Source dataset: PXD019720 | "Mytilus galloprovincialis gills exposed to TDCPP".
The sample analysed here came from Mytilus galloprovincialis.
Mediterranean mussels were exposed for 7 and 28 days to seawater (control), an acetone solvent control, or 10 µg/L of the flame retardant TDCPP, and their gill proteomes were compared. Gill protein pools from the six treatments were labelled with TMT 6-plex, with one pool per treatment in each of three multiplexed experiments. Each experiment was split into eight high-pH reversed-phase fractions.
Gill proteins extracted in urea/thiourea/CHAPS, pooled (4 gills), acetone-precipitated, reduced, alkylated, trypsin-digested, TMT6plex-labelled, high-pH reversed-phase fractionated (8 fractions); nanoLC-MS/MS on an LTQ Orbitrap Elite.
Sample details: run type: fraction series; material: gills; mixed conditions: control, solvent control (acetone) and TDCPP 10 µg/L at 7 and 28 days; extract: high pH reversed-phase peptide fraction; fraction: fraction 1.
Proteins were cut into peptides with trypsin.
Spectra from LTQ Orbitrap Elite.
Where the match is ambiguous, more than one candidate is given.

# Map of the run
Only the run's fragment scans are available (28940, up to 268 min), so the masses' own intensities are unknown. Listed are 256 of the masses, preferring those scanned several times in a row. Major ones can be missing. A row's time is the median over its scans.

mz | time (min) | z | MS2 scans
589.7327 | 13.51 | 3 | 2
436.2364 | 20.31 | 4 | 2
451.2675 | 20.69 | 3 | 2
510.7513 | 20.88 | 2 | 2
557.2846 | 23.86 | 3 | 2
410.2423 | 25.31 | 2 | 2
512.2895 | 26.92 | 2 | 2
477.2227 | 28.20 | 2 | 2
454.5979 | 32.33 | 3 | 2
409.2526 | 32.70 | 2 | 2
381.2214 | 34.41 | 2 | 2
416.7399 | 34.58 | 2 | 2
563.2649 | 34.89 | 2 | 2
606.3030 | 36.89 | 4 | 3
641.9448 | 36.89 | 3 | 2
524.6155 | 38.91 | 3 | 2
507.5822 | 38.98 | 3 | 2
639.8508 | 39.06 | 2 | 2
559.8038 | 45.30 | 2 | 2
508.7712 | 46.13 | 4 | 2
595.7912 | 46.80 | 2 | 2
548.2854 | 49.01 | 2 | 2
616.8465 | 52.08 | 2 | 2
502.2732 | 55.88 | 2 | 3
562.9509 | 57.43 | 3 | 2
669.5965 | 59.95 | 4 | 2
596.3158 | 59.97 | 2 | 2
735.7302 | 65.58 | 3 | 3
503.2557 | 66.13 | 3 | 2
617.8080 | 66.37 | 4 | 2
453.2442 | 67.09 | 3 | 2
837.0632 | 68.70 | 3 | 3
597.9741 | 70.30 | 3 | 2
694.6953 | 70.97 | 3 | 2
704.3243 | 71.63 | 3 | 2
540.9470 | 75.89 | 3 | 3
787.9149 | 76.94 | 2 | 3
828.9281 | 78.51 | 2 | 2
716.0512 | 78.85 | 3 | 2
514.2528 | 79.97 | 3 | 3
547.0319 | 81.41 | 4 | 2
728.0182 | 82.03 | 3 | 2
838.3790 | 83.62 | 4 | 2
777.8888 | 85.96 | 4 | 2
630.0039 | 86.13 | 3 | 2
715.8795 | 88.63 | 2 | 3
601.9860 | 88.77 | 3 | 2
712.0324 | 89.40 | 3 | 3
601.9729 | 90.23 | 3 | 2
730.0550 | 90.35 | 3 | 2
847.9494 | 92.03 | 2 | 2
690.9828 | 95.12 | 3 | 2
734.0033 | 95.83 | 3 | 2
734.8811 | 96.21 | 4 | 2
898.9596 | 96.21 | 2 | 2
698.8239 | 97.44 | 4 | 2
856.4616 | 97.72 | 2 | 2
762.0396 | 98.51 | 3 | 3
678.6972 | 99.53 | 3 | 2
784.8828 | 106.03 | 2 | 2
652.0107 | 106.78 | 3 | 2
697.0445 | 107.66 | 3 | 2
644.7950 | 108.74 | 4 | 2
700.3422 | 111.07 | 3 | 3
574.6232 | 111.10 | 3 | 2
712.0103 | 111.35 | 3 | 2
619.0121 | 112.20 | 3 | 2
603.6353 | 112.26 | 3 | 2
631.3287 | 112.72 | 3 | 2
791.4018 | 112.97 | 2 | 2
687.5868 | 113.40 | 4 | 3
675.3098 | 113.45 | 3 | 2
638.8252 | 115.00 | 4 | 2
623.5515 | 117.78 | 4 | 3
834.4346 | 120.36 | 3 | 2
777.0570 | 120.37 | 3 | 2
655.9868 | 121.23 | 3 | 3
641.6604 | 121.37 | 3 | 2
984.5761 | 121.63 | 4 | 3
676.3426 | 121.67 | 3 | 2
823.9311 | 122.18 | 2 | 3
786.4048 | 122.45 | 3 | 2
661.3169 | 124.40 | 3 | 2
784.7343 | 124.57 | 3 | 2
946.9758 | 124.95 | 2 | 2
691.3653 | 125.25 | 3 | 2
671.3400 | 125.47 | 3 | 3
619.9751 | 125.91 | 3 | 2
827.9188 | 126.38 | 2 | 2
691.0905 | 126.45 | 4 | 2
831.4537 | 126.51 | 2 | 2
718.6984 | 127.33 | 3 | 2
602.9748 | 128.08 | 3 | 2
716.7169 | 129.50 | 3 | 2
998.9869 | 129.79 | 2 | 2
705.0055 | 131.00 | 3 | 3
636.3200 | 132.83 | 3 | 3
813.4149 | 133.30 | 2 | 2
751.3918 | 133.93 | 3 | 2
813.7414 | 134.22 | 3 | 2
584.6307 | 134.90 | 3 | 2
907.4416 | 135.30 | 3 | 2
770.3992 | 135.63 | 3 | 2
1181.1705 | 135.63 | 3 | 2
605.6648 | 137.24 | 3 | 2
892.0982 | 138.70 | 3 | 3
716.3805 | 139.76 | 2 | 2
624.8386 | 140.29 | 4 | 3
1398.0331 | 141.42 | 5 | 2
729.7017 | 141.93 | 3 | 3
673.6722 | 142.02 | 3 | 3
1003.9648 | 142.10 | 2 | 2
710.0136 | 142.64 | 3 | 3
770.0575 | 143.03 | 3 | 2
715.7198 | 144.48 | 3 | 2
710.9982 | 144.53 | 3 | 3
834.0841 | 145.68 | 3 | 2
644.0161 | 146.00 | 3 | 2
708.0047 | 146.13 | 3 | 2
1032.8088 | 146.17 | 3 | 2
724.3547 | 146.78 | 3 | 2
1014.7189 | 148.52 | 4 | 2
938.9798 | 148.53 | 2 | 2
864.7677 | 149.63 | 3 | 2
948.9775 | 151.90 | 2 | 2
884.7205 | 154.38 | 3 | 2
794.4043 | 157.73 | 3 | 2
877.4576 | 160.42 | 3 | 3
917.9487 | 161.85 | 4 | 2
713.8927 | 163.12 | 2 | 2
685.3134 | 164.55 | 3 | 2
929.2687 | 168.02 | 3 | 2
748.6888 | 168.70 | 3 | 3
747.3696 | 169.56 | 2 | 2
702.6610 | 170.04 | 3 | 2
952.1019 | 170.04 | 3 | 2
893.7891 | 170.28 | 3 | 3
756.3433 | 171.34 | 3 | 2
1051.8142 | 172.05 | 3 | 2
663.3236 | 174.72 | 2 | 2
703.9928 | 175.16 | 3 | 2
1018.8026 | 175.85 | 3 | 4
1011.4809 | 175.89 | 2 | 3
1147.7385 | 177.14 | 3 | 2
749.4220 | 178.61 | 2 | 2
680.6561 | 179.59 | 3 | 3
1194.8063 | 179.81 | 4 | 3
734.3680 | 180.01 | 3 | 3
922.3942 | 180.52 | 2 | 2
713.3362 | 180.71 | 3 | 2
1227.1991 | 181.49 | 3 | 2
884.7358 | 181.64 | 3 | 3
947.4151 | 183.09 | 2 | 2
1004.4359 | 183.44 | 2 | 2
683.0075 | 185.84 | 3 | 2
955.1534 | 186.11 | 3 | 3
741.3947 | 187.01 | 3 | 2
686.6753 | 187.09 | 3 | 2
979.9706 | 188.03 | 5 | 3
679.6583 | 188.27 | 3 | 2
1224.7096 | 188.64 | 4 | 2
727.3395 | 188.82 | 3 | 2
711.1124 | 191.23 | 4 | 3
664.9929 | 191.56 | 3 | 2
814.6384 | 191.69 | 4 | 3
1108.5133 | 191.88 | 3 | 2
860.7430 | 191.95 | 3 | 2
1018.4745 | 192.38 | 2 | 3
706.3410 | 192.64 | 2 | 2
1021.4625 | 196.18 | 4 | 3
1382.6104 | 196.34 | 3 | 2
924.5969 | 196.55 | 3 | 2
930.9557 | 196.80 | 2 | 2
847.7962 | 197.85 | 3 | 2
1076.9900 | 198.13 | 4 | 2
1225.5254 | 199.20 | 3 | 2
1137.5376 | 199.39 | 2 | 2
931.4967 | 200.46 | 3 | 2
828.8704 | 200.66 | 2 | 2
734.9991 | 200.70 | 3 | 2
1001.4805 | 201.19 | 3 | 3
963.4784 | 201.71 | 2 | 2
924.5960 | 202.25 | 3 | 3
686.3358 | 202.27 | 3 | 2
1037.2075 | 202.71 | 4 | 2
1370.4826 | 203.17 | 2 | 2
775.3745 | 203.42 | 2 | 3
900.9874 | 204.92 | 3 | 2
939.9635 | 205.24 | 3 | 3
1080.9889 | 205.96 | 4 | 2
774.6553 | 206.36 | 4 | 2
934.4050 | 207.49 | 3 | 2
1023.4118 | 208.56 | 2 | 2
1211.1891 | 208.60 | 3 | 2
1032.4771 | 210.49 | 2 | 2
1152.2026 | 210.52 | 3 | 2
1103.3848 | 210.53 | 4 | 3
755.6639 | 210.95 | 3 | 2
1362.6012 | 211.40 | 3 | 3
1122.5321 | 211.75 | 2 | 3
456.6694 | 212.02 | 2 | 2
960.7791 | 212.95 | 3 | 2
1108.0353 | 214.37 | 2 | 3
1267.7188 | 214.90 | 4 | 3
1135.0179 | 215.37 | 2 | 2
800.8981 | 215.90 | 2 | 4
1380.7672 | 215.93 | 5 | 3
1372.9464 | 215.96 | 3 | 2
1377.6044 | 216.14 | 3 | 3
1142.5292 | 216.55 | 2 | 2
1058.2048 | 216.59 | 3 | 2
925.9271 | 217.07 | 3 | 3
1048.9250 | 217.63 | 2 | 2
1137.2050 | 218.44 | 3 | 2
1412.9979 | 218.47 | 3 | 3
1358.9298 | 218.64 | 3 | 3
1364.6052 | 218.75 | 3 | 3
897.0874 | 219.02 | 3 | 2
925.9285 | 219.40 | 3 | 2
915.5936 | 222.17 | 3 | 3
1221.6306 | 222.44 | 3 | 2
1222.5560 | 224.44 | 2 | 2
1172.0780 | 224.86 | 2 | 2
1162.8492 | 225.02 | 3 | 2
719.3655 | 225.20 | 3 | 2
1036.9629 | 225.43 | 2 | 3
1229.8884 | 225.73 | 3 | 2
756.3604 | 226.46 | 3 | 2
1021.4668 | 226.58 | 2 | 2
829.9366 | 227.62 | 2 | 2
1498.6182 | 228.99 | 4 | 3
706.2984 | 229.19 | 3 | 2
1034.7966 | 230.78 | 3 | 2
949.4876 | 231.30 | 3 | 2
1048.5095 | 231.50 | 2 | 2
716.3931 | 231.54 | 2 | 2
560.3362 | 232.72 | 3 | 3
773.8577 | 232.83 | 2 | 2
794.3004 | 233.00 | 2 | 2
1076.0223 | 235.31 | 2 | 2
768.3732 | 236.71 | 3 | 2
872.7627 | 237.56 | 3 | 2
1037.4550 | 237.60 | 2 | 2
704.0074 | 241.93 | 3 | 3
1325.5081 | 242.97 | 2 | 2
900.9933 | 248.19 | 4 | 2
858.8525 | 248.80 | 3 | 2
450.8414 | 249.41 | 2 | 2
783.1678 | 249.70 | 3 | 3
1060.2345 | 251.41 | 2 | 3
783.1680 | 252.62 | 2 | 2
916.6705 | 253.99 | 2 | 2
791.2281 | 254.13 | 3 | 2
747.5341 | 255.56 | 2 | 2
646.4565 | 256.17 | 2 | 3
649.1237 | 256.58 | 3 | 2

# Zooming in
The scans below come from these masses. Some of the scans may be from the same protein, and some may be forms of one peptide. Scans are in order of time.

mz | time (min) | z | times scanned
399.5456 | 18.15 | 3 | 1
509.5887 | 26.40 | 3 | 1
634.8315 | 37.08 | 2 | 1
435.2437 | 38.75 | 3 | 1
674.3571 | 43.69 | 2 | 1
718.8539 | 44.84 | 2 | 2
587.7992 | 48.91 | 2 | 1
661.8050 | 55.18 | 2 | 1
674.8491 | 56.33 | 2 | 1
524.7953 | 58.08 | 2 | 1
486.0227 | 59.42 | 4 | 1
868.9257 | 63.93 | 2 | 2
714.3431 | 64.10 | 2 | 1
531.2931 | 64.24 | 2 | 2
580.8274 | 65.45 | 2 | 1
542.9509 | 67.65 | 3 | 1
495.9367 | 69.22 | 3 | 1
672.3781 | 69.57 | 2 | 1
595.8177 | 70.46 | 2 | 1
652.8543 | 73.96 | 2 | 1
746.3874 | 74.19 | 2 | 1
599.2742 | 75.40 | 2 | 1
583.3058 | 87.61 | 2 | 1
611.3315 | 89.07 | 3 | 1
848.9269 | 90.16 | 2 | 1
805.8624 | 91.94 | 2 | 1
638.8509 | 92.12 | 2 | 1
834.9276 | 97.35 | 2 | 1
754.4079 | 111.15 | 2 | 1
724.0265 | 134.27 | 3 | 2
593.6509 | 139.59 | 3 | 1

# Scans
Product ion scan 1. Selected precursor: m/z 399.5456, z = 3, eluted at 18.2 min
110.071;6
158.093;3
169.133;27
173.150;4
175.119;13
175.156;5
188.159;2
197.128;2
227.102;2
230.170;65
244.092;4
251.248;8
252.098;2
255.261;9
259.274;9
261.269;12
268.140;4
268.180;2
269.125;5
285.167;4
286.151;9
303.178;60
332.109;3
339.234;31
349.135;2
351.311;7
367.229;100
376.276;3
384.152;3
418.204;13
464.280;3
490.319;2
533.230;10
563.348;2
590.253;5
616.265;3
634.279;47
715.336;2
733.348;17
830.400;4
Match: (tmt)-HPVTDDQR
Confidence: 0.99
Next best: none in contention
From: Ankyrin (MGAL_10B052103, A0A8B6H9A3)
Interpreted peaks: 367.23 -> b1+, 230.17 -> whole tag, 303.18 -> y2+, 634.28 -> y5+, 339.23 -> a1+, 169.13 -> int. PV-CO, 733.35 -> y6+, 418.20 -> y3+, 175.12 -> y1+, 533.23 -> y4+, 286.15 -> y2-NH3+, 110.07 -> H immonium, 830.40 -> y7+, 285.17 -> y2-H2O+, 244.09 -> int. DQ, 616.27 -> y5-H2O+, 158.09 -> y1-NH3+, 464.28 -> b2+, 332.11 -> int. TDD, 715.34 -> y6-H2O+, 197.13 -> int. PV, 563.35 -> b3+

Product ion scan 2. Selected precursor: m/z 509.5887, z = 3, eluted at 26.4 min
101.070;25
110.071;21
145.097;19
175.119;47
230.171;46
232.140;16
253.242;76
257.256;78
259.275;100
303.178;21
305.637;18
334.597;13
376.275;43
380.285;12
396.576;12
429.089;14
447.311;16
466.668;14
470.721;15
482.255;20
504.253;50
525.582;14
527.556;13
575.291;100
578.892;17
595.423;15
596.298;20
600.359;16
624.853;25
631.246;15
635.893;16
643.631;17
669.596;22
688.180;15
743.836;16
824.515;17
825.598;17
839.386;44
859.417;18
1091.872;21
Match: (tmt)-HDNQDIANSAGR
Confidence: 0.99
Next best: none in contention
From: TIR domain-containing protein (MGAL_10B059511, A0A8B6GDI4)
Interpreted peaks: 575.29 -> y6+, 504.25 -> y5+, 175.12 -> y1+, 230.17 -> whole tag, 839.39 -> b5+, 101.07 -> Q immonium, 110.07 -> H immonium, 303.18 -> y3+, 482.26 -> b2+, 596.30 -> b3+, 232.14 -> y2+

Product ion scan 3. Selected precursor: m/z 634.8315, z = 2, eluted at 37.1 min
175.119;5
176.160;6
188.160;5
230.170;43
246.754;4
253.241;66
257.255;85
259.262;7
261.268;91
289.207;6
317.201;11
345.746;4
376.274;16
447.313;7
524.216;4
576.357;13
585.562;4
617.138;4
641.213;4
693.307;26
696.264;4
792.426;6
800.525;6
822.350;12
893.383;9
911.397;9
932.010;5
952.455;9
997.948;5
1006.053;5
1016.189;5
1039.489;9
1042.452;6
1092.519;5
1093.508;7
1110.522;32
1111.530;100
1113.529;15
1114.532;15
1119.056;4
Match: (tmt)-SC(cam)TDEAK(tmt)
Confidence: 0.98
Next best: none in contention
From: Armadillo repeat-containing protein 6 (MGAL_10B009635, A0A8B6HU75)
Interpreted peaks: 230.17 -> whole tag, 693.31 -> b4+, 376.27 -> y1+, 576.36 -> y3+, 822.35 -> b5+, 317.20 -> b1+, 952.46 -> y6+, 893.38 -> b6+, 447.31 -> y2+, 289.21 -> a1+, 792.43 -> y5+

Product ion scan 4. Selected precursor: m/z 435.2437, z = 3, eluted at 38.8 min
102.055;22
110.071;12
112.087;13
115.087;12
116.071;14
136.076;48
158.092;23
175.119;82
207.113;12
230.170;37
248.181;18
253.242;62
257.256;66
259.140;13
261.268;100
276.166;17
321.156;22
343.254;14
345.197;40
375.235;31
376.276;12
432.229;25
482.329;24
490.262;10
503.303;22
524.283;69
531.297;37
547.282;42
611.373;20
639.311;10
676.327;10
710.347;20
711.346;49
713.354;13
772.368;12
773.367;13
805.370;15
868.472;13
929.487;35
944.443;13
Match: (tmt)-IREEGDVTR
Confidence: 0.99
Next best: none in contention
From: Coiled-coil domain-containing protein 77 (MGAL_10B021241, A0A8B6HGY0)
Interpreted peaks: 175.12 -> y1+, 547.28 -> y5+, 230.17 -> whole tag, 929.49 -> b6+, 375.24 -> y3+, 482.33 -> b2-NH3+, 158.09 -> y1-NH3+, 102.06 -> E immonium, 611.37 -> b3-NH3+, 276.17 -> y2+, 805.37 -> y7+, 343.25 -> b1+, 259.14 -> y2-NH3+, 944.44 -> y8-NH3+, 112.09 -> R-NH3 immonium, 676.33 -> y6+, 490.26 -> y4+

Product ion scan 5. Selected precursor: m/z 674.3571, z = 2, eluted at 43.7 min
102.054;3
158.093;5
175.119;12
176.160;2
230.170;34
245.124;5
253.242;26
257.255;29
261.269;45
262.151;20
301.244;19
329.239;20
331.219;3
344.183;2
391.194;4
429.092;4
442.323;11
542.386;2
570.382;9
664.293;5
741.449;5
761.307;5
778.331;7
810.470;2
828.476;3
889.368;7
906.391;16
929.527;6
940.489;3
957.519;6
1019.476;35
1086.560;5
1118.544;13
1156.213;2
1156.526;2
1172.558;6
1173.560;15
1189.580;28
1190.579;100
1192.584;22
Match: (tmt)-VIQNGSEESR
Confidence: 0.99
Next best: none in contention
From: Uncharacterized protein (MGAL_10B009204, A0A8B6ENC1)
Interpreted peaks: 1019.48 -> y9+, 230.17 -> whole tag, 329.24 -> b1+, 262.15 -> y2+, 301.24 -> a1+, 906.39 -> y8+, 175.12 -> y1+, 442.32 -> b2+, 570.38 -> b3+, 889.37 -> y8-NH3+, 778.33 -> y7+, 929.53 -> a7+, 957.52 -> b7+, 1086.56 -> b8+, 245.12 -> y2-NH3+, 664.29 -> y6+, 741.45 -> b5+, 761.31 -> y7-NH3+, 158.09 -> y1-NH3+, 391.19 -> y3+, 940.49 -> b7-NH3+, 102.05 -> E immonium, 828.48 -> b6+, 542.39 -> a3+, 810.47 -> b6-H2O+

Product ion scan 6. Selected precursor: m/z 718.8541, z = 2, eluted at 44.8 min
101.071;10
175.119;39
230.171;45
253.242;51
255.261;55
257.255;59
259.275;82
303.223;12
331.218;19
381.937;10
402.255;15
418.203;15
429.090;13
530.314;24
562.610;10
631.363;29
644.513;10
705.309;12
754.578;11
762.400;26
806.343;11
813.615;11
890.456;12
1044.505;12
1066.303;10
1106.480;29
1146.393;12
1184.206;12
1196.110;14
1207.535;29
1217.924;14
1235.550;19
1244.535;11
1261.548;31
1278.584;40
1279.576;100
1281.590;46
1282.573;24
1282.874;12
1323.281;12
Match: (tmt)-TAQTMQEAGDR
Confidence: 0.99
Next best: none in contention
From: Leucyl aminopeptidase (MGAL_10B063438, A0A8B6EFR5)
Interpreted peaks: 230.17 -> whole tag, 175.12 -> y1+, 631.36 -> b4+, 1106.48 -> y10+, 762.40 -> b5+, 530.31 -> b3+, 331.22 -> b1+, 402.26 -> b2+, 418.20 -> y4+, 303.22 -> a1+, 890.46 -> b6+, 806.34 -> y7+, 101.07 -> Q immonium

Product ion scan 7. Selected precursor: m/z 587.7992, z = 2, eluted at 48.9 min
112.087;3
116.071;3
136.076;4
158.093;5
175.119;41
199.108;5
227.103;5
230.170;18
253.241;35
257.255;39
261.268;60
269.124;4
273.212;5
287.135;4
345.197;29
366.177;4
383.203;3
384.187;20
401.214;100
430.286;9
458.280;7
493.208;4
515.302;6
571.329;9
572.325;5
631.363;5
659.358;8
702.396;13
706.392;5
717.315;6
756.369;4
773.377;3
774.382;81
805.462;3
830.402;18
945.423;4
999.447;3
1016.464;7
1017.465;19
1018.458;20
Match: (tmt)-DIGGSDPER
Confidence: 0.99
Next best: none in contention
From: Leucyl aminopeptidase (MGAL_10B063438, A0A8B6EFR5)
Interpreted peaks: 401.21 -> y3+, 774.38 -> b6+, 175.12 -> y1+, 345.20 -> b1+, 384.19 -> y3-NH3+, 830.40 -> y8+, 230.17 -> whole tag, 430.29 -> a2+, 659.36 -> b5+, 458.28 -> b2+, 717.32 -> y7+, 515.30 -> b3+, 631.36 -> a5+, 227.10 -> int. PE, 572.33 -> b4+, 158.09 -> y1-NH3+, 199.11 -> int. PE-CO, 287.14 -> y2-NH3+, 756.37 -> b6-H2O+, 112.09 -> R-NH3 immonium, 383.20 -> y3-H2O+

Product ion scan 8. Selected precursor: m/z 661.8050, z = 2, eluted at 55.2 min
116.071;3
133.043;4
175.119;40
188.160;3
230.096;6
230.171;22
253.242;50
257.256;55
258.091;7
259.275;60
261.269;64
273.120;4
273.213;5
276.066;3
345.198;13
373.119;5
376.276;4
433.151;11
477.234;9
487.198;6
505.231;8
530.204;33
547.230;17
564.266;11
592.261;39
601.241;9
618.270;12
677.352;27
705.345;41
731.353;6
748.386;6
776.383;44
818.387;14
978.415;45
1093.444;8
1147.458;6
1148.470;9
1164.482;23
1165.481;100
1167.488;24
Match: (tmt)-DC(cam)SIAPC(cam)DR
Confidence: 0.99
Next best: none in contention
From: Aminopeptidase (MGAL_10B019629, A0A8B6D196)
Interpreted peaks: 978.42 -> y8+, 776.38 -> b5+, 705.35 -> b4+, 175.12 -> y1+, 592.26 -> b3+, 530.20 -> y4-NH3+, 677.35 -> a4+, 230.17 -> whole tag, 547.23 -> y4+, 818.39 -> y7+, 345.20 -> b1+, 618.27 -> y5+, 564.27 -> a3+, 433.15 -> y3-NH3+, 477.23 -> a2+, 601.24 -> y5-NH3+, 505.23 -> b2+, 258.09 -> int. PC(cam), 731.35 -> y6+, 748.39 -> a5+, 230.10 -> int. PC(cam)-CO, 373.12 -> int. PC(cam)D, 133.04 -> C(cam) immonium, 273.12 -> y2-NH3+, 276.07 -> int. C(cam)D

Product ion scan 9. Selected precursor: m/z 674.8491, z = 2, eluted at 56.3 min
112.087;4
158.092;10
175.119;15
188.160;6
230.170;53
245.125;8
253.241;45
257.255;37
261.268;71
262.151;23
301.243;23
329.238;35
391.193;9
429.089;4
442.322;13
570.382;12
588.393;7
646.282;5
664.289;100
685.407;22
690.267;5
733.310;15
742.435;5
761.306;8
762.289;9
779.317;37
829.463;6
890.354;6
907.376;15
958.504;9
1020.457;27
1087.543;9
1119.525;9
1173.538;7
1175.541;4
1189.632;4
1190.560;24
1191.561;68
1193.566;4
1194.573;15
Against scan 5, the neutral mass is about 0.98 Da heavier. Recurring here: that scan's b1+, b2+, b3+, y1+, y2+, y3+ and y6+. Shifted by that mass: scan 5's b5+ to 742.44, b6+ to 829.46, b7+ to 958.50, b8+ to 1087.54, y7+ to 779.32.
Match: (tmt)-VIQN(deam)GSEESR
Confidence: 0.99
Next best: none in contention
From: Uncharacterized protein (MGAL_10B009204, A0A8B6ENC1)
Interpreted peaks: 664.29 -> y6+, 230.17 -> whole tag, 779.32 -> y7+, 329.24 -> b1+, 1020.46 -> y9+, 262.15 -> y2+, 301.24 -> a1+, 685.41 -> b4+, 175.12 -> y1+, 907.38 -> y8+, 442.32 -> b2+, 570.38 -> b3+, 158.09 -> y1-NH3+, 1087.54 -> b8+, 391.19 -> y3+, 762.29 -> y7-NH3+, 958.50 -> b7+, 761.31 -> y7-H2O+, 245.13 -> y2-NH3+, 829.46 -> b6+, 890.35 -> y8-NH3+, 646.28 -> y6-H2O+, 742.44 -> b5+, 112.09 -> R-NH3 immonium

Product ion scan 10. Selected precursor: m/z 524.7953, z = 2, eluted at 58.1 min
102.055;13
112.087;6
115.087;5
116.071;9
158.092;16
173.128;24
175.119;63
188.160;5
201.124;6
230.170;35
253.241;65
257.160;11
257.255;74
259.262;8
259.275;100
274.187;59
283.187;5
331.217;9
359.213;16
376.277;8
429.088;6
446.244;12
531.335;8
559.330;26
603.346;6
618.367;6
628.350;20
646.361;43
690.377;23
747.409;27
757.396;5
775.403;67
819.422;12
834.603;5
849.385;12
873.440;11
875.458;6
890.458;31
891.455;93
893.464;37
Match: (tmt)-ESLSEVR
Confidence: 0.90
Next best: none in contention
From: ATP-citrate synthase (MGAL_10B008351, A0A8B6DV70)
Interpreted peaks: 775.40 -> b5+, 175.12 -> y1+, 274.19 -> y2+, 646.36 -> b4+, 230.17 -> whole tag, 747.41 -> a5+, 559.33 -> b3+, 690.38 -> y6+, 628.35 -> b4-H2O+, 158.09 -> y1-NH3+, 359.21 -> b1+, 102.06 -> E immonium, 446.24 -> b2+, 257.16 -> y2-NH3+, 331.22 -> a1+, 531.34 -> a3+, 112.09 -> R-NH3 immonium, 618.37 -> a4+, 603.35 -> y5+, 757.40 -> b5-H2O+

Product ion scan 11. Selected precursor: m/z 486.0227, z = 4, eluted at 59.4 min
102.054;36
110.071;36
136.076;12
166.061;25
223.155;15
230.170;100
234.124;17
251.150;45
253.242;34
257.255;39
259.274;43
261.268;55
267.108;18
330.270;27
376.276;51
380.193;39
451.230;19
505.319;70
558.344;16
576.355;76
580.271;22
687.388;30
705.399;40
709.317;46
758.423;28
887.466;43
Match: IHEAEEAK(tmt)VEAEK(tmt)
Confidence: 0.99
Next best: none in contention
From: Poly [ADP-ribose] polymerase (MGAL_10B060270, A0A8B6H7E1)
Interpreted peaks: 230.17 -> whole tag, 576.36 -> y3+, 505.32 -> y2+, 376.28 -> y1+, 709.32 -> b6+, 251.15 -> b2+, 705.40 -> y4+, 380.19 -> b3+, 110.07 -> H immonium, 102.05 -> E immonium, 687.39 -> y4-H2O+, 580.27 -> b5+, 451.23 -> b4+, 267.11 -> int. HE, 558.34 -> y3-H2O+, 223.16 -> a2+

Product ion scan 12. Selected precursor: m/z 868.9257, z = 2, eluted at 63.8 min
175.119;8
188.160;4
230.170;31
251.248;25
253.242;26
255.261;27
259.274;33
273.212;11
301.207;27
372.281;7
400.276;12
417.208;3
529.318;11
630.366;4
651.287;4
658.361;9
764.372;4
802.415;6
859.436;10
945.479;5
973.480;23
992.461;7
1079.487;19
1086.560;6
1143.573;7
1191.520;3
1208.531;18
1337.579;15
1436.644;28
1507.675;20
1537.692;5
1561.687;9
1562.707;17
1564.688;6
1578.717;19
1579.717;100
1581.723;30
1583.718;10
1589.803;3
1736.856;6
Match: (tmt)-AVEESGGNLGC(cam)TGTR
Confidence: 0.99
Next best: none in contention
From: Ubiquinol-cytochrome c reductase core subunit 2 (MGAL_10B022994, A0A8B6BL03)
Interpreted peaks: 230.17 -> whole tag, 1436.64 -> y14+, 301.21 -> b1+, 973.48 -> b8+, 1079.49 -> y11+, 1208.53 -> y12+, 1337.58 -> y13+, 400.28 -> b2+, 273.21 -> a1+, 529.32 -> b3+, 859.44 -> b7+, 658.36 -> b4+, 175.12 -> y1+, 372.28 -> a2+, 992.46 -> y10+, 802.42 -> b6+, 1086.56 -> b9+, 945.48 -> a8+, 764.37 -> y7+, 651.29 -> y6+, 630.37 -> a4+, 417.21 -> y4-NH3+

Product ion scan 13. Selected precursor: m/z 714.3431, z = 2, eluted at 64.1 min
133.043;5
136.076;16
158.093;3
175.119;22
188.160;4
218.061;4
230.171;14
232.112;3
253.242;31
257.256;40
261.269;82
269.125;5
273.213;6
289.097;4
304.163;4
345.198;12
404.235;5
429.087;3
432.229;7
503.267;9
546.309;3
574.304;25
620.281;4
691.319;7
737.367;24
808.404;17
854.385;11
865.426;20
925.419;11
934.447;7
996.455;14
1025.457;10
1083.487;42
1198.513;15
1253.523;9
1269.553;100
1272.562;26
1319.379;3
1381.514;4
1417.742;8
Match: (tmt)-DSAAYAGC(cam)VER
Confidence: 0.99
Next best: none in contention
From: C-type lectin domain-containing protein (MGAL_10B009900, A0A8B6H771)
Interpreted peaks: 1083.49 -> y10+, 574.30 -> b4+, 737.37 -> b5+, 175.12 -> y1+, 865.43 -> b7+, 808.40 -> b6+, 136.08 -> Y immonium, 230.17 -> whole tag, 996.46 -> y9+, 345.20 -> b1+, 854.39 -> y7+, 925.42 -> y8+, 1025.46 -> b8+, 503.27 -> b3+, 432.23 -> b2+, 691.32 -> y6+, 404.24 -> a2+, 133.04 -> C(cam) immonium, 620.28 -> y5+, 218.06 -> int. GC(cam), 289.10 -> int. AGC(cam), 304.16 -> y2+, 546.31 -> a4+, 158.09 -> y1-NH3+

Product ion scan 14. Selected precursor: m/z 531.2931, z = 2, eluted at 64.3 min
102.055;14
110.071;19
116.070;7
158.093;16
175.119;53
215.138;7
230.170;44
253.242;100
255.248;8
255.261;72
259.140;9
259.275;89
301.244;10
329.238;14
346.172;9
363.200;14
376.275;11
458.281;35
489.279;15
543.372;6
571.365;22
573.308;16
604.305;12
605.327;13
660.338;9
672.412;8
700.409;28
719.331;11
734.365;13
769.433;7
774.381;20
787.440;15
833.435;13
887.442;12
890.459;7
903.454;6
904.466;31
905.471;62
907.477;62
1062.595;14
Match: (tmt)-IDDSNIR
Confidence: 0.99
Next best: none in contention
From: receptor protein-tyrosine kinase (MGAL_10B044422, A0A8B6DH21)
Interpreted peaks: 175.12 -> y1+, 230.17 -> whole tag, 458.28 -> b2+, 774.38 -> b5+, 158.09 -> y1-NH3+, 573.31 -> b3+, 489.28 -> y4+, 604.31 -> y5+, 719.33 -> y6+, 660.34 -> b4+

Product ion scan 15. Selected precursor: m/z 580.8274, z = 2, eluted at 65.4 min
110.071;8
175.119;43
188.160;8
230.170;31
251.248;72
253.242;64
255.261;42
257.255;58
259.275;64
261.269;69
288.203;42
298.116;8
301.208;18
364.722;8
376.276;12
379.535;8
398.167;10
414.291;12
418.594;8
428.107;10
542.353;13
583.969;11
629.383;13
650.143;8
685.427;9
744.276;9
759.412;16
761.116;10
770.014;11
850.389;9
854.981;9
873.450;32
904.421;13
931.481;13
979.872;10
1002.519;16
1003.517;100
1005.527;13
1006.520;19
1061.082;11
Match: (tmt)-ALQSEDIR
Confidence: 0.80
Next best: none in contention
From: cGMP-dependent protein kinase 1 (MGAL_10B035787, A0A8B6H8W3), if the peptide is right
Interpreted peaks: 175.12 -> y1+, 288.20 -> y2+, 873.45 -> b6+, 230.17 -> whole tag, 301.21 -> b1+, 542.35 -> b3+, 629.38 -> b4+, 414.29 -> b2+

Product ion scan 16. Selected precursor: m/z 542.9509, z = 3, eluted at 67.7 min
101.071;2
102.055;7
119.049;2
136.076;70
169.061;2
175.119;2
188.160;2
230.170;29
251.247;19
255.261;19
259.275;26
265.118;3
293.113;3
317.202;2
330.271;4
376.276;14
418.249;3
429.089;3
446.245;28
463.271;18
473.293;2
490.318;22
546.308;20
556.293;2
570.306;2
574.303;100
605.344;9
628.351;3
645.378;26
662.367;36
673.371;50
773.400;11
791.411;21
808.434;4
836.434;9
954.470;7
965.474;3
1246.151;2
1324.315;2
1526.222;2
Match: (tmt)-SEQVYEGDNK(tmt)
Confidence: 0.99
Next best: none in contention
From: Aminopeptidase (MGAL_10B019629, A0A8B6D196)
Interpreted peaks: 574.30 -> b3+, 136.08 -> Y immonium, 673.37 -> b4+, 662.37 -> y4+, 230.17 -> whole tag, 446.25 -> b2+, 645.38 -> a4+, 490.32 -> y2+, 791.41 -> y5+, 546.31 -> a3+, 376.28 -> y1+, 773.40 -> y5-H2O+, 605.34 -> y3+, 836.43 -> b5+, 102.06 -> E immonium, 954.47 -> y6+, 808.43 -> a5+, 265.12 -> int. YE-CO, 293.11 -> int. YE, 965.47 -> b6+, 418.25 -> a2+, 101.07 -> Q immonium, 317.20 -> b1+, 473.29 -> y2-NH3+, 556.29 -> b3-H2O+

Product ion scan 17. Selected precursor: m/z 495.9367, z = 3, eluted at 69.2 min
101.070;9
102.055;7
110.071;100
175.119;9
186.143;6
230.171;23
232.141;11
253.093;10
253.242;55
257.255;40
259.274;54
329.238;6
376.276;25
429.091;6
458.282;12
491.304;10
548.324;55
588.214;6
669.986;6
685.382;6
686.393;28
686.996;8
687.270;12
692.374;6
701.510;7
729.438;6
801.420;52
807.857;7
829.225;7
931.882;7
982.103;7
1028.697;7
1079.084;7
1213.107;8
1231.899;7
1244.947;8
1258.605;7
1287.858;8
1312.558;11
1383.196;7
Match: (tmt)-VEIDDHGDK(tmt)
Confidence: 0.99
Next best: none in contention
From: Caspase family p20 domain-containing protein (MGAL_10B070754, A0A8B6CIQ5)
Interpreted peaks: 110.07 -> H immonium, 548.32 -> y3+, 801.42 -> b5+, 686.39 -> b4+, 376.28 -> y1+, 230.17 -> whole tag, 458.28 -> b2+, 491.30 -> y2+, 253.09 -> int. DH, 102.06 -> E immonium, 329.24 -> b1+, 685.38 -> y4+

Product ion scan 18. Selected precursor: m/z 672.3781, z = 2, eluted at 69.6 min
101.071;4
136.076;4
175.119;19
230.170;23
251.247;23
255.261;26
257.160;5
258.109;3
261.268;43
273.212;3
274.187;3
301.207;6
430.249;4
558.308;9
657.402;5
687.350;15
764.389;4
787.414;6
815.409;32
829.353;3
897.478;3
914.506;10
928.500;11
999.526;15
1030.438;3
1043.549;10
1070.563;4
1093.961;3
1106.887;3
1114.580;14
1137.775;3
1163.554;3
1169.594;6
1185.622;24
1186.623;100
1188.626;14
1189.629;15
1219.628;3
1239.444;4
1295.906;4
Match: (tmt)-AEQEQLAAVR
Confidence: 0.99
Next best: none in contention
From: TIR domain-containing protein (MGAL_10B059511, A0A8B6GDI4)
Interpreted peaks: 815.41 -> b5+, 230.17 -> whole tag, 175.12 -> y1+, 999.53 -> b7+, 687.35 -> b4+, 928.50 -> b6+, 1043.55 -> y9+, 914.51 -> y8+, 558.31 -> b3+, 301.21 -> b1+, 787.41 -> a5+, 657.40 -> y6+, 257.16 -> y2-NH3+, 101.07 -> Q immonium, 430.25 -> b2+, 1070.56 -> b8+, 274.19 -> y2+, 273.21 -> a1+, 897.48 -> y8-NH3+

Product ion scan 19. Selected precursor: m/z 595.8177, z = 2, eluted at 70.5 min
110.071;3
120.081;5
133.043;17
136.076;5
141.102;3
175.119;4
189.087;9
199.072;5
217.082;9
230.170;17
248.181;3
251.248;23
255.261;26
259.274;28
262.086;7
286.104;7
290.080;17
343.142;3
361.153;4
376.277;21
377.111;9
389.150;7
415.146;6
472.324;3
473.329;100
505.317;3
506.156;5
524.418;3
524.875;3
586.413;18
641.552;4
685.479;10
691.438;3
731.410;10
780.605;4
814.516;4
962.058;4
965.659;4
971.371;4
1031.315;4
Match: SEC(cam)EVLPK(tmt)
Confidence: 0.99
Next best: none in contention
From: P-type domain-containing protein (MGAL_10B015220, A0A8B6D9K2)
Interpreted peaks: 473.33 -> y2+, 376.28 -> y1+, 586.41 -> y3+, 290.08 -> int. EC(cam), 230.17 -> whole tag, 133.04 -> C(cam) immonium, 685.48 -> y4+, 377.11 -> b3+, 217.08 -> b2+, 189.09 -> a2+, 389.15 -> int. C(cam)EV, 262.09 -> int. EC(cam)-CO, 199.07 -> b2-H2O+, 506.16 -> b4+, 814.52 -> y5+

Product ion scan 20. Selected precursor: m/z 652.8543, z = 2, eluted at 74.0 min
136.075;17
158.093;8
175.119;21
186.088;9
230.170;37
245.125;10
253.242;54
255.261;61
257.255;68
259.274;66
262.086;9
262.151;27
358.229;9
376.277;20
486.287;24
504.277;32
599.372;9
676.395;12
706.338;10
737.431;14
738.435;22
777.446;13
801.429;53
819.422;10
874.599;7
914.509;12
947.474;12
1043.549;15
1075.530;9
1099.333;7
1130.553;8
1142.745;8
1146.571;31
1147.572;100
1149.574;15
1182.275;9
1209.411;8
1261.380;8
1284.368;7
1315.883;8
Match: (tmt)-QQISDLESR
Confidence: 0.99
Next best: none in contention
From: Huntingtin interacting protein 1 (MGAL_10B016943, A0A8B6DSU3)
Interpreted peaks: 801.43 -> b5+, 230.17 -> whole tag, 504.28 -> y4+, 262.15 -> y2+, 486.29 -> b2+, 175.12 -> y1+, 1043.55 -> b7+, 914.51 -> b6+, 947.47 -> y8+, 706.34 -> y6+, 819.42 -> y7+, 245.13 -> y2-NH3+, 358.23 -> b1+, 599.37 -> b3+, 158.09 -> y1-NH3+

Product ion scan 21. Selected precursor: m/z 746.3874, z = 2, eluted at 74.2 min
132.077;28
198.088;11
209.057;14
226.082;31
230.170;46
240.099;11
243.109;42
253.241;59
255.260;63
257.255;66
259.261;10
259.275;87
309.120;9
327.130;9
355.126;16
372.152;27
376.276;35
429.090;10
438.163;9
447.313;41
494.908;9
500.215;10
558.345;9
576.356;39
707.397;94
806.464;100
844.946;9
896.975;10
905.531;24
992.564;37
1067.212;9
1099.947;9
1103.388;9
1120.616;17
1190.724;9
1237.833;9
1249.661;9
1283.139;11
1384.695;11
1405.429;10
Match: NQEQSVVMEAK(tmt)
Confidence: 0.99
Next best: none in contention
From: Aminopeptidase (MGAL_10B019629, A0A8B6D196)
Interpreted peaks: 806.46 -> y5+, 707.40 -> y4+, 230.17 -> whole tag, 243.11 -> b2+, 447.31 -> y2+, 576.36 -> y3+, 992.56 -> y7+, 376.28 -> y1+, 226.08 -> b2-NH3+, 372.15 -> b3+, 905.53 -> y6+, 1120.62 -> y8+, 355.13 -> b3-NH3+, 500.22 -> b4+, 558.35 -> y3-H2O+, 1249.66 -> y9+

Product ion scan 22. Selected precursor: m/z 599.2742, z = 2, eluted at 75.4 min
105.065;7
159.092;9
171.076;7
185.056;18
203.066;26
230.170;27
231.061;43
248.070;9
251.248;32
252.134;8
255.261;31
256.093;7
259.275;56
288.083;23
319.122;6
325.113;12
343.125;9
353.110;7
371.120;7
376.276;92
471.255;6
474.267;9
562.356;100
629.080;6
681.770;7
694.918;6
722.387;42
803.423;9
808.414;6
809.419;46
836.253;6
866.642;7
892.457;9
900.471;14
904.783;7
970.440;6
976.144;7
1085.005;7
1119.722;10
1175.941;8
Match: DDGTSC(cam)WK(tmt)
Confidence: 0.99
Next best: none in contention
From: Uncharacterized protein (MGAL_10B088874, A0A8B6CMI3)
Interpreted peaks: 562.36 -> y2+, 376.28 -> y1+, 809.42 -> y4+, 231.06 -> b2+, 722.39 -> y3+, 230.17 -> whole tag, 203.07 -> a2+, 288.08 -> b3+, 892.46 -> y5-H2O+, 159.09 -> W immonium, 248.07 -> int. SC(cam), 371.12 -> b4-H2O+

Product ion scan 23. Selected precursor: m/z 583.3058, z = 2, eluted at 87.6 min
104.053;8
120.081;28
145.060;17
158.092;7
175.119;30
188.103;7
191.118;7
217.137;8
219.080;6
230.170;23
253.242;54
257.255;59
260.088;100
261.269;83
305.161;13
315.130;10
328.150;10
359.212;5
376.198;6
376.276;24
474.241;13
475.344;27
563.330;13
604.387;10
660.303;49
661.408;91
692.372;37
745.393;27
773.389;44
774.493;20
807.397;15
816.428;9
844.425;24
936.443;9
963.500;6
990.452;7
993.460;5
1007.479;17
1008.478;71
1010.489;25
Match: (tmt)-EDEGIAFR
Confidence: 0.99
Next best: none in contention
From: thioredoxin-dependent peroxiredoxin (MGAL_10B024559, A0A8B6FK09)
Interpreted peaks: 660.30 -> b4+, 773.39 -> b5+, 692.37 -> y6+, 175.12 -> y1+, 120.08 -> F immonium, 745.39 -> a5+, 844.43 -> b6+, 230.17 -> whole tag, 807.40 -> y7+, 563.33 -> y5+, 474.24 -> b2+, 305.16 -> y2-NH3+, 816.43 -> a6+, 158.09 -> y1-NH3+, 376.20 -> y3-NH3+, 359.21 -> b1+

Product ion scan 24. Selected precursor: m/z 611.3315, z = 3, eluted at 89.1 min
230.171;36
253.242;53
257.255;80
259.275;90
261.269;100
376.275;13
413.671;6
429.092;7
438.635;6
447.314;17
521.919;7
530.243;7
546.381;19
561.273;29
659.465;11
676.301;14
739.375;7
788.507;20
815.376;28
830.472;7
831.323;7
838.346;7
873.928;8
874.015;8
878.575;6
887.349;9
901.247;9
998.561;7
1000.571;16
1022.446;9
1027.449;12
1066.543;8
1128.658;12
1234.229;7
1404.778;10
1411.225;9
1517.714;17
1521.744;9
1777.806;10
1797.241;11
Match: (tmt)-DTDDRPDELVAK(tmt)
Confidence: 0.99
Next best: none in contention
From: Ubiquitin carboxyl-terminal hydrolase (MGAL_10B046550, A0A8B6DHW2)
Interpreted peaks: 230.17 -> whole tag, 561.27 -> b3+, 815.38 -> b5-NH3+, 788.51 -> y5+, 546.38 -> y3+, 447.31 -> y2+, 676.30 -> b4+, 376.28 -> y1+, 1027.45 -> b7-NH3+, 659.47 -> y4+

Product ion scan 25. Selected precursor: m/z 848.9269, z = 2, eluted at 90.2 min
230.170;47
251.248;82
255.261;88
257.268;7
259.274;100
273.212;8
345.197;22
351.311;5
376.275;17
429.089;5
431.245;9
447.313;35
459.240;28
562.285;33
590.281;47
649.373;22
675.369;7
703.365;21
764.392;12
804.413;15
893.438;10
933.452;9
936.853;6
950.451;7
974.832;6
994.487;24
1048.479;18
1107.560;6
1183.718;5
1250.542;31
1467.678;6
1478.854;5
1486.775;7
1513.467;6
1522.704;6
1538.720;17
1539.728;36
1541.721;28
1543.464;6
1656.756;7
Match: (tmt)-DNMITEDSDAK(tmt)
Confidence: 0.99
Next best: none in contention
From: ATP synthase subunit alpha (MGAL_10B056553, A0A8B6CRC1)
Interpreted peaks: 590.28 -> b3+, 230.17 -> whole tag, 447.31 -> y2+, 562.29 -> a3+, 1250.54 -> b9+, 459.24 -> b2+, 994.49 -> y7+, 345.20 -> b1+, 649.37 -> y4+, 703.37 -> b4+, 1048.48 -> b7+, 376.28 -> y1+, 804.41 -> b5+, 764.39 -> y5+, 893.44 -> y6+, 431.25 -> a2+, 933.45 -> b6+, 675.37 -> a4+, 1107.56 -> y8+

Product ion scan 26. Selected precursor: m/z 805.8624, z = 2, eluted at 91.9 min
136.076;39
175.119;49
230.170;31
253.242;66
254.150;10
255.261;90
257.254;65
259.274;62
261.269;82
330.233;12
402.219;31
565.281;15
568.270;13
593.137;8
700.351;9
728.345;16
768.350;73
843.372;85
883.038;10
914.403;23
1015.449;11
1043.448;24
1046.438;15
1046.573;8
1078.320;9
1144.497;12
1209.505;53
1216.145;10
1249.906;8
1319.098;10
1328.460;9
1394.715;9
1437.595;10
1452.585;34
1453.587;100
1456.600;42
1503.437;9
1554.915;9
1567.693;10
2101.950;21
Match: (tmt)-GDYYDAETYER
Confidence: 0.99
Next best: none in contention
From: Uncharacterized protein (MGAL_10B092277A, A0A8B6DA98)
Interpreted peaks: 843.37 -> b5+, 768.35 -> y6+, 1209.51 -> y9+, 175.12 -> y1+, 136.08 -> Y immonium, 230.17 -> whole tag, 402.22 -> b2+, 1043.45 -> b7+, 914.40 -> b6+, 728.35 -> b4+, 565.28 -> b3+, 1046.44 -> y8+, 568.27 -> y4+, 1144.50 -> b8+, 1015.45 -> a7+, 700.35 -> a4+

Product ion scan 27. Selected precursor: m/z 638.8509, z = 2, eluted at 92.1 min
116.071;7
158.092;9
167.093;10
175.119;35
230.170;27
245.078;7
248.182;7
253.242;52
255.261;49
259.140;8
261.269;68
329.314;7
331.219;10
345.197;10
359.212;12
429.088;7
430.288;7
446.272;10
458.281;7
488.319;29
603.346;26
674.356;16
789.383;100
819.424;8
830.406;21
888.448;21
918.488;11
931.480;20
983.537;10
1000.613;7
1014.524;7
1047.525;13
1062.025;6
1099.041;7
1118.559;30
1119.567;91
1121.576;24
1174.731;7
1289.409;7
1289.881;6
Match: (tmt)-EVTDDVLTR
Confidence: 0.99
Next best: none in contention
From: Spermatogenesis-associated protein 7 (MGAL_10B087240, A0A8B6D7A4)
Interpreted peaks: 789.38 -> b5+, 175.12 -> y1+, 488.32 -> y4+, 230.17 -> whole tag, 603.35 -> y5+, 888.45 -> b6+, 674.36 -> b4+, 359.21 -> b1+, 918.49 -> y8+, 331.22 -> a1+, 158.09 -> y1-NH3+, 259.14 -> y2-NH3+, 819.42 -> y7+, 458.28 -> b2+, 430.29 -> a2+

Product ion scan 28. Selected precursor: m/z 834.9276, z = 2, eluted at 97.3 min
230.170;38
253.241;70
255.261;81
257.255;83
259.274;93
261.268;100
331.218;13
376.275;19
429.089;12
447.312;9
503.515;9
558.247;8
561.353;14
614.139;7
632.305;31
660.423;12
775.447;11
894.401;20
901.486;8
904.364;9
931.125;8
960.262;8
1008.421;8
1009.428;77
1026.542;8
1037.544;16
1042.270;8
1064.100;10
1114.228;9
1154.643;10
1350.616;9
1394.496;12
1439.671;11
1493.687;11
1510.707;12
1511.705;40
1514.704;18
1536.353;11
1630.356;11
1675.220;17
Match: (tmt)-ESADFDDVNAK(tmt)
Confidence: 0.99
Next best: none in contention
From: Dynein heavy chain, axonemal (MGAL_10B088269, A0A8B6G7V9)
Interpreted peaks: 1009.43 -> b7+, 230.17 -> whole tag, 632.31 -> b4+, 894.40 -> b6+, 376.28 -> y1+, 1037.54 -> y7+, 561.35 -> y3+, 331.22 -> a1+, 660.42 -> y4+, 775.45 -> y5+, 447.31 -> y2+

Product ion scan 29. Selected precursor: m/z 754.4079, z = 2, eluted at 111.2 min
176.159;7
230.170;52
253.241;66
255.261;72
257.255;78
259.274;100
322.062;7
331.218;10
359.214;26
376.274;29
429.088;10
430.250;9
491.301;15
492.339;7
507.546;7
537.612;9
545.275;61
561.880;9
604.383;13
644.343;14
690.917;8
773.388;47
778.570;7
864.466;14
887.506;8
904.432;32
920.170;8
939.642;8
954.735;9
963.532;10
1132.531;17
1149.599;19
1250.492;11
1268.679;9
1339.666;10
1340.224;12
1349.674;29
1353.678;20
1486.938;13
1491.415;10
Match: (tmt)-EADVEMIDK(tmt)
Confidence: 0.99
Next best: none in contention
From: Uncharacterized protein (MGAL_10B045549, A0A8B6FSC2)
Interpreted peaks: 545.28 -> b3+, 230.17 -> whole tag, 773.39 -> b5+, 904.43 -> b6+, 376.27 -> y1+, 359.21 -> b1+, 1149.60 -> y8+, 1132.53 -> b8+, 491.30 -> y2+, 644.34 -> b4+, 864.47 -> y5+, 604.38 -> y3+, 331.22 -> a1+, 963.53 -> y6+, 430.25 -> b2+

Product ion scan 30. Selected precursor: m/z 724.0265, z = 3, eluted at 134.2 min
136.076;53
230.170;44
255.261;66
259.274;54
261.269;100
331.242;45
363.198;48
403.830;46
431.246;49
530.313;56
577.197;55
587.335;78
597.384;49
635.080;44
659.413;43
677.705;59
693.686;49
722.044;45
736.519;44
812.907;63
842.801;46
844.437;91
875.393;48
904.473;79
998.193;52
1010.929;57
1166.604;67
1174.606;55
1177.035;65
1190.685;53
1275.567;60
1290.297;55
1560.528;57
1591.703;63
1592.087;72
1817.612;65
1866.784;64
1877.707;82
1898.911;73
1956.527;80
Match: (tmt)-NSVGQEC(cam)YVADEIITSR
Confidence: 0.90
Next best: none in contention
From: Leucyl aminopeptidase (MGAL_10B063438, A0A8B6EFR5)
Interpreted peaks: 844.44 -> b6+, 904.47 -> y8+, 587.34 -> b4+, 1166.60 -> y10+, 530.31 -> b3+, 136.08 -> Y immonium, 431.25 -> b2+, 363.20 -> y3+, 230.17 -> whole tag

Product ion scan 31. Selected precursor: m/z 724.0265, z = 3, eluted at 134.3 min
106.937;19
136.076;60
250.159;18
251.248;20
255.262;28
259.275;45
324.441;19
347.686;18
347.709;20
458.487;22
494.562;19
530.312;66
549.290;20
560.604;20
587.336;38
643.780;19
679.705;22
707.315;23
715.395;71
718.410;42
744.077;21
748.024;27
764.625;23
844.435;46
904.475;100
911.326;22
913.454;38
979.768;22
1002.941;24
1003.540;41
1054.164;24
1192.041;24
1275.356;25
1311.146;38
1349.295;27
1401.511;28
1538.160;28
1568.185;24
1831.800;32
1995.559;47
Same precursor as scan 30 and at about the same time. Recurring here: that scan's b3+, b4+, b6+ and y8+.
Match: (tmt)-NSVGQEC(cam)YVADEIITSR
Confidence: 0.90
Next best: none in contention
From: Leucyl aminopeptidase (MGAL_10B063438, A0A8B6EFR5)
Interpreted peaks: 904.48 -> y8+, 715.40 -> b5+, 530.31 -> b3+, 136.08 -> Y immonium, 844.44 -> b6+, 718.41 -> y6+, 1003.54 -> y9+, 587.34 -> b4+

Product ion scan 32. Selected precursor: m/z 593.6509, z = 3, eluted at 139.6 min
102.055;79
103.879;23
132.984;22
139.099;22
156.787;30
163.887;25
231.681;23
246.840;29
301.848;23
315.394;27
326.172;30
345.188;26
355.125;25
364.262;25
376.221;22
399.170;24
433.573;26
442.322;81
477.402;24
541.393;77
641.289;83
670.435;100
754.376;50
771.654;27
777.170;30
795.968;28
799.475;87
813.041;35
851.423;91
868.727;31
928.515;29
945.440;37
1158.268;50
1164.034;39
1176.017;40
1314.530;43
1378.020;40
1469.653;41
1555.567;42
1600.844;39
Match: (tmt)-LVVEEEPLDYTSR
Confidence: 0.99
Next best: none in contention
From: EF-hand domain-containing protein (MGAL_10B044847, A0A8B6BEK1)
Interpreted peaks: 670.44 -> b4+, 851.42 -> y7+, 799.48 -> b5+, 641.29 -> y5+, 442.32 -> b2+, 102.06 -> E immonium, 541.39 -> b3+, 754.38 -> y6+, 326.17 -> int. PLD, 928.52 -> b6+, 345.19 -> y3-H2O+

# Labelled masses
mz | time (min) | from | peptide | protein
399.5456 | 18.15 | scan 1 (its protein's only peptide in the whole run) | (tmt)-HPVTDDQR | Ankyrin (A0A8B6H9A3) (rests on one peptide)
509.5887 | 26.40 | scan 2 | (tmt)-HDNQDIANSAGR | TIR domain-containing protein (A0A8B6GDI4)
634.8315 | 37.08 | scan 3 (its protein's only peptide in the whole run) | (tmt)-SC(cam)TDEAK(tmt) | Armadillo repeat-containing protein 6 (A0A8B6HU75) (rests on one peptide)
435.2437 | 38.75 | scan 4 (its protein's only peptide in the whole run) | (tmt)-IREEGDVTR | Coiled-coil domain-containing protein 77 (A0A8B6HGY0) (rests on one peptide)
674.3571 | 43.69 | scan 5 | (tmt)-VIQNGSEESR | Uncharacterized protein (A0A8B6ENC1)
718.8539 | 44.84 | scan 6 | (tmt)-TAQTMQEAGDR | Leucyl aminopeptidase (A0A8B6EFR5)
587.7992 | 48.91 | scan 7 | (tmt)-DIGGSDPER | Leucyl aminopeptidase (A0A8B6EFR5)
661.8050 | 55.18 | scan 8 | (tmt)-DC(cam)SIAPC(cam)DR | Aminopeptidase (A0A8B6D196)
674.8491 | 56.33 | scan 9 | (tmt)-VIQN(deam)GSEESR | Uncharacterized protein (A0A8B6ENC1)
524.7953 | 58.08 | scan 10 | (tmt)-ESLSEVR | ATP-citrate synthase (A0A8B6DV70)
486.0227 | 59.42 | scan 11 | IHEAEEAK(tmt)VEAEK(tmt) | Poly [ADP-ribose] polymerase (A0A8B6H7E1)
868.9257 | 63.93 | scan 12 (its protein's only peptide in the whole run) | (tmt)-AVEESGGNLGC(cam)TGTR | Ubiquinol-cytochrome c reductase core subunit 2 (A0A8B6BL03) (rests on one peptide)
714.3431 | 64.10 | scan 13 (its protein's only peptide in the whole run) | (tmt)-DSAAYAGC(cam)VER | C-type lectin domain-containing protein (A0A8B6H771) (rests on one peptide)
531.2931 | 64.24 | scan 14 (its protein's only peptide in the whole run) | (tmt)-IDDSNIR | receptor protein-tyrosine kinase (A0A8B6DH21) (rests on one peptide)
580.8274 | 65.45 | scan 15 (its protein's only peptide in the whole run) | (tmt)-ALQSEDIR (uncertain) | cGMP-dependent protein kinase 1 (A0A8B6H8W3), if the peptide is right (rests on one peptide)
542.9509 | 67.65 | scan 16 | (tmt)-SEQVYEGDNK(tmt) | Aminopeptidase (A0A8B6D196)
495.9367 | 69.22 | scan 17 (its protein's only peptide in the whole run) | (tmt)-VEIDDHGDK(tmt) | Caspase family p20 domain-containing protein (A0A8B6CIQ5) (rests on one peptide)
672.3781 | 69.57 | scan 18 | (tmt)-AEQEQLAAVR | TIR domain-containing protein (A0A8B6GDI4)
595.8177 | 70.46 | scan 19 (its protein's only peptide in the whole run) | SEC(cam)EVLPK(tmt) | P-type domain-containing protein (A0A8B6D9K2) (rests on one peptide)
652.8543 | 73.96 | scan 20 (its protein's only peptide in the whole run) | (tmt)-QQISDLESR | Huntingtin interacting protein 1 (A0A8B6DSU3) (rests on one peptide)
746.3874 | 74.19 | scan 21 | NQEQSVVMEAK(tmt) | Aminopeptidase (A0A8B6D196)
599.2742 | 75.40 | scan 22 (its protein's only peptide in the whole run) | DDGTSC(cam)WK(tmt) | Uncharacterized protein (A0A8B6CMI3) (rests on one peptide)
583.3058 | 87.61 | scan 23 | (tmt)-EDEGIAFR | thioredoxin-dependent peroxiredoxin (A0A8B6FK09)
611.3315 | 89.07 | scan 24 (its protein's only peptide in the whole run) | (tmt)-DTDDRPDELVAK(tmt) | Ubiquitin carboxyl-terminal hydrolase (A0A8B6DHW2) (rests on one peptide)
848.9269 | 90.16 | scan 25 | (tmt)-DNMITEDSDAK(tmt) | ATP synthase subunit alpha (A0A8B6CRC1)
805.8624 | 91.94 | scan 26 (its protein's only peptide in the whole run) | (tmt)-GDYYDAETYER | Uncharacterized protein (A0A8B6DA98) (rests on one peptide)
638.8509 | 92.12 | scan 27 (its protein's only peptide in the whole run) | (tmt)-EVTDDVLTR | Spermatogenesis-associated protein 7 (A0A8B6D7A4) (rests on one peptide)
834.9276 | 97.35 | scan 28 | (tmt)-ESADFDDVNAK(tmt) | Dynein heavy chain, axonemal (A0A8B6G7V9)
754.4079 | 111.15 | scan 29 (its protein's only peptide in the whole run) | (tmt)-EADVEMIDK(tmt) | Uncharacterized protein (A0A8B6FSC2) (rests on one peptide)
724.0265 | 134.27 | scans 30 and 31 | (tmt)-NSVGQEC(cam)YVADEIITSR | Leucyl aminopeptidase (A0A8B6EFR5)
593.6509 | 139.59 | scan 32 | (tmt)-LVVEEEPLDYTSR | EF-hand domain-containing protein (A0A8B6BEK1)

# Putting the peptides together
- Scans 2 and 18: 2 peptides of TIR domain-containing protein (MGAL_10B059511, A0A8B6GDI4). These scans cover residues 385-394 and 425-436 of its 707 residues.
- Scans 6, 7, 30 and 31: 3 peptides of Leucyl aminopeptidase (MGAL_10B063438, A0A8B6EFR5). These scans cover residues 184-192, 322-338 and 407-417 of its 518 residues.
- Scans 8, 16 and 21: 3 peptides of Aminopeptidase (MGAL_10B019629, A0A8B6D196). These scans cover residues 247-256, 634-642 and 743-753 of its 939 residues.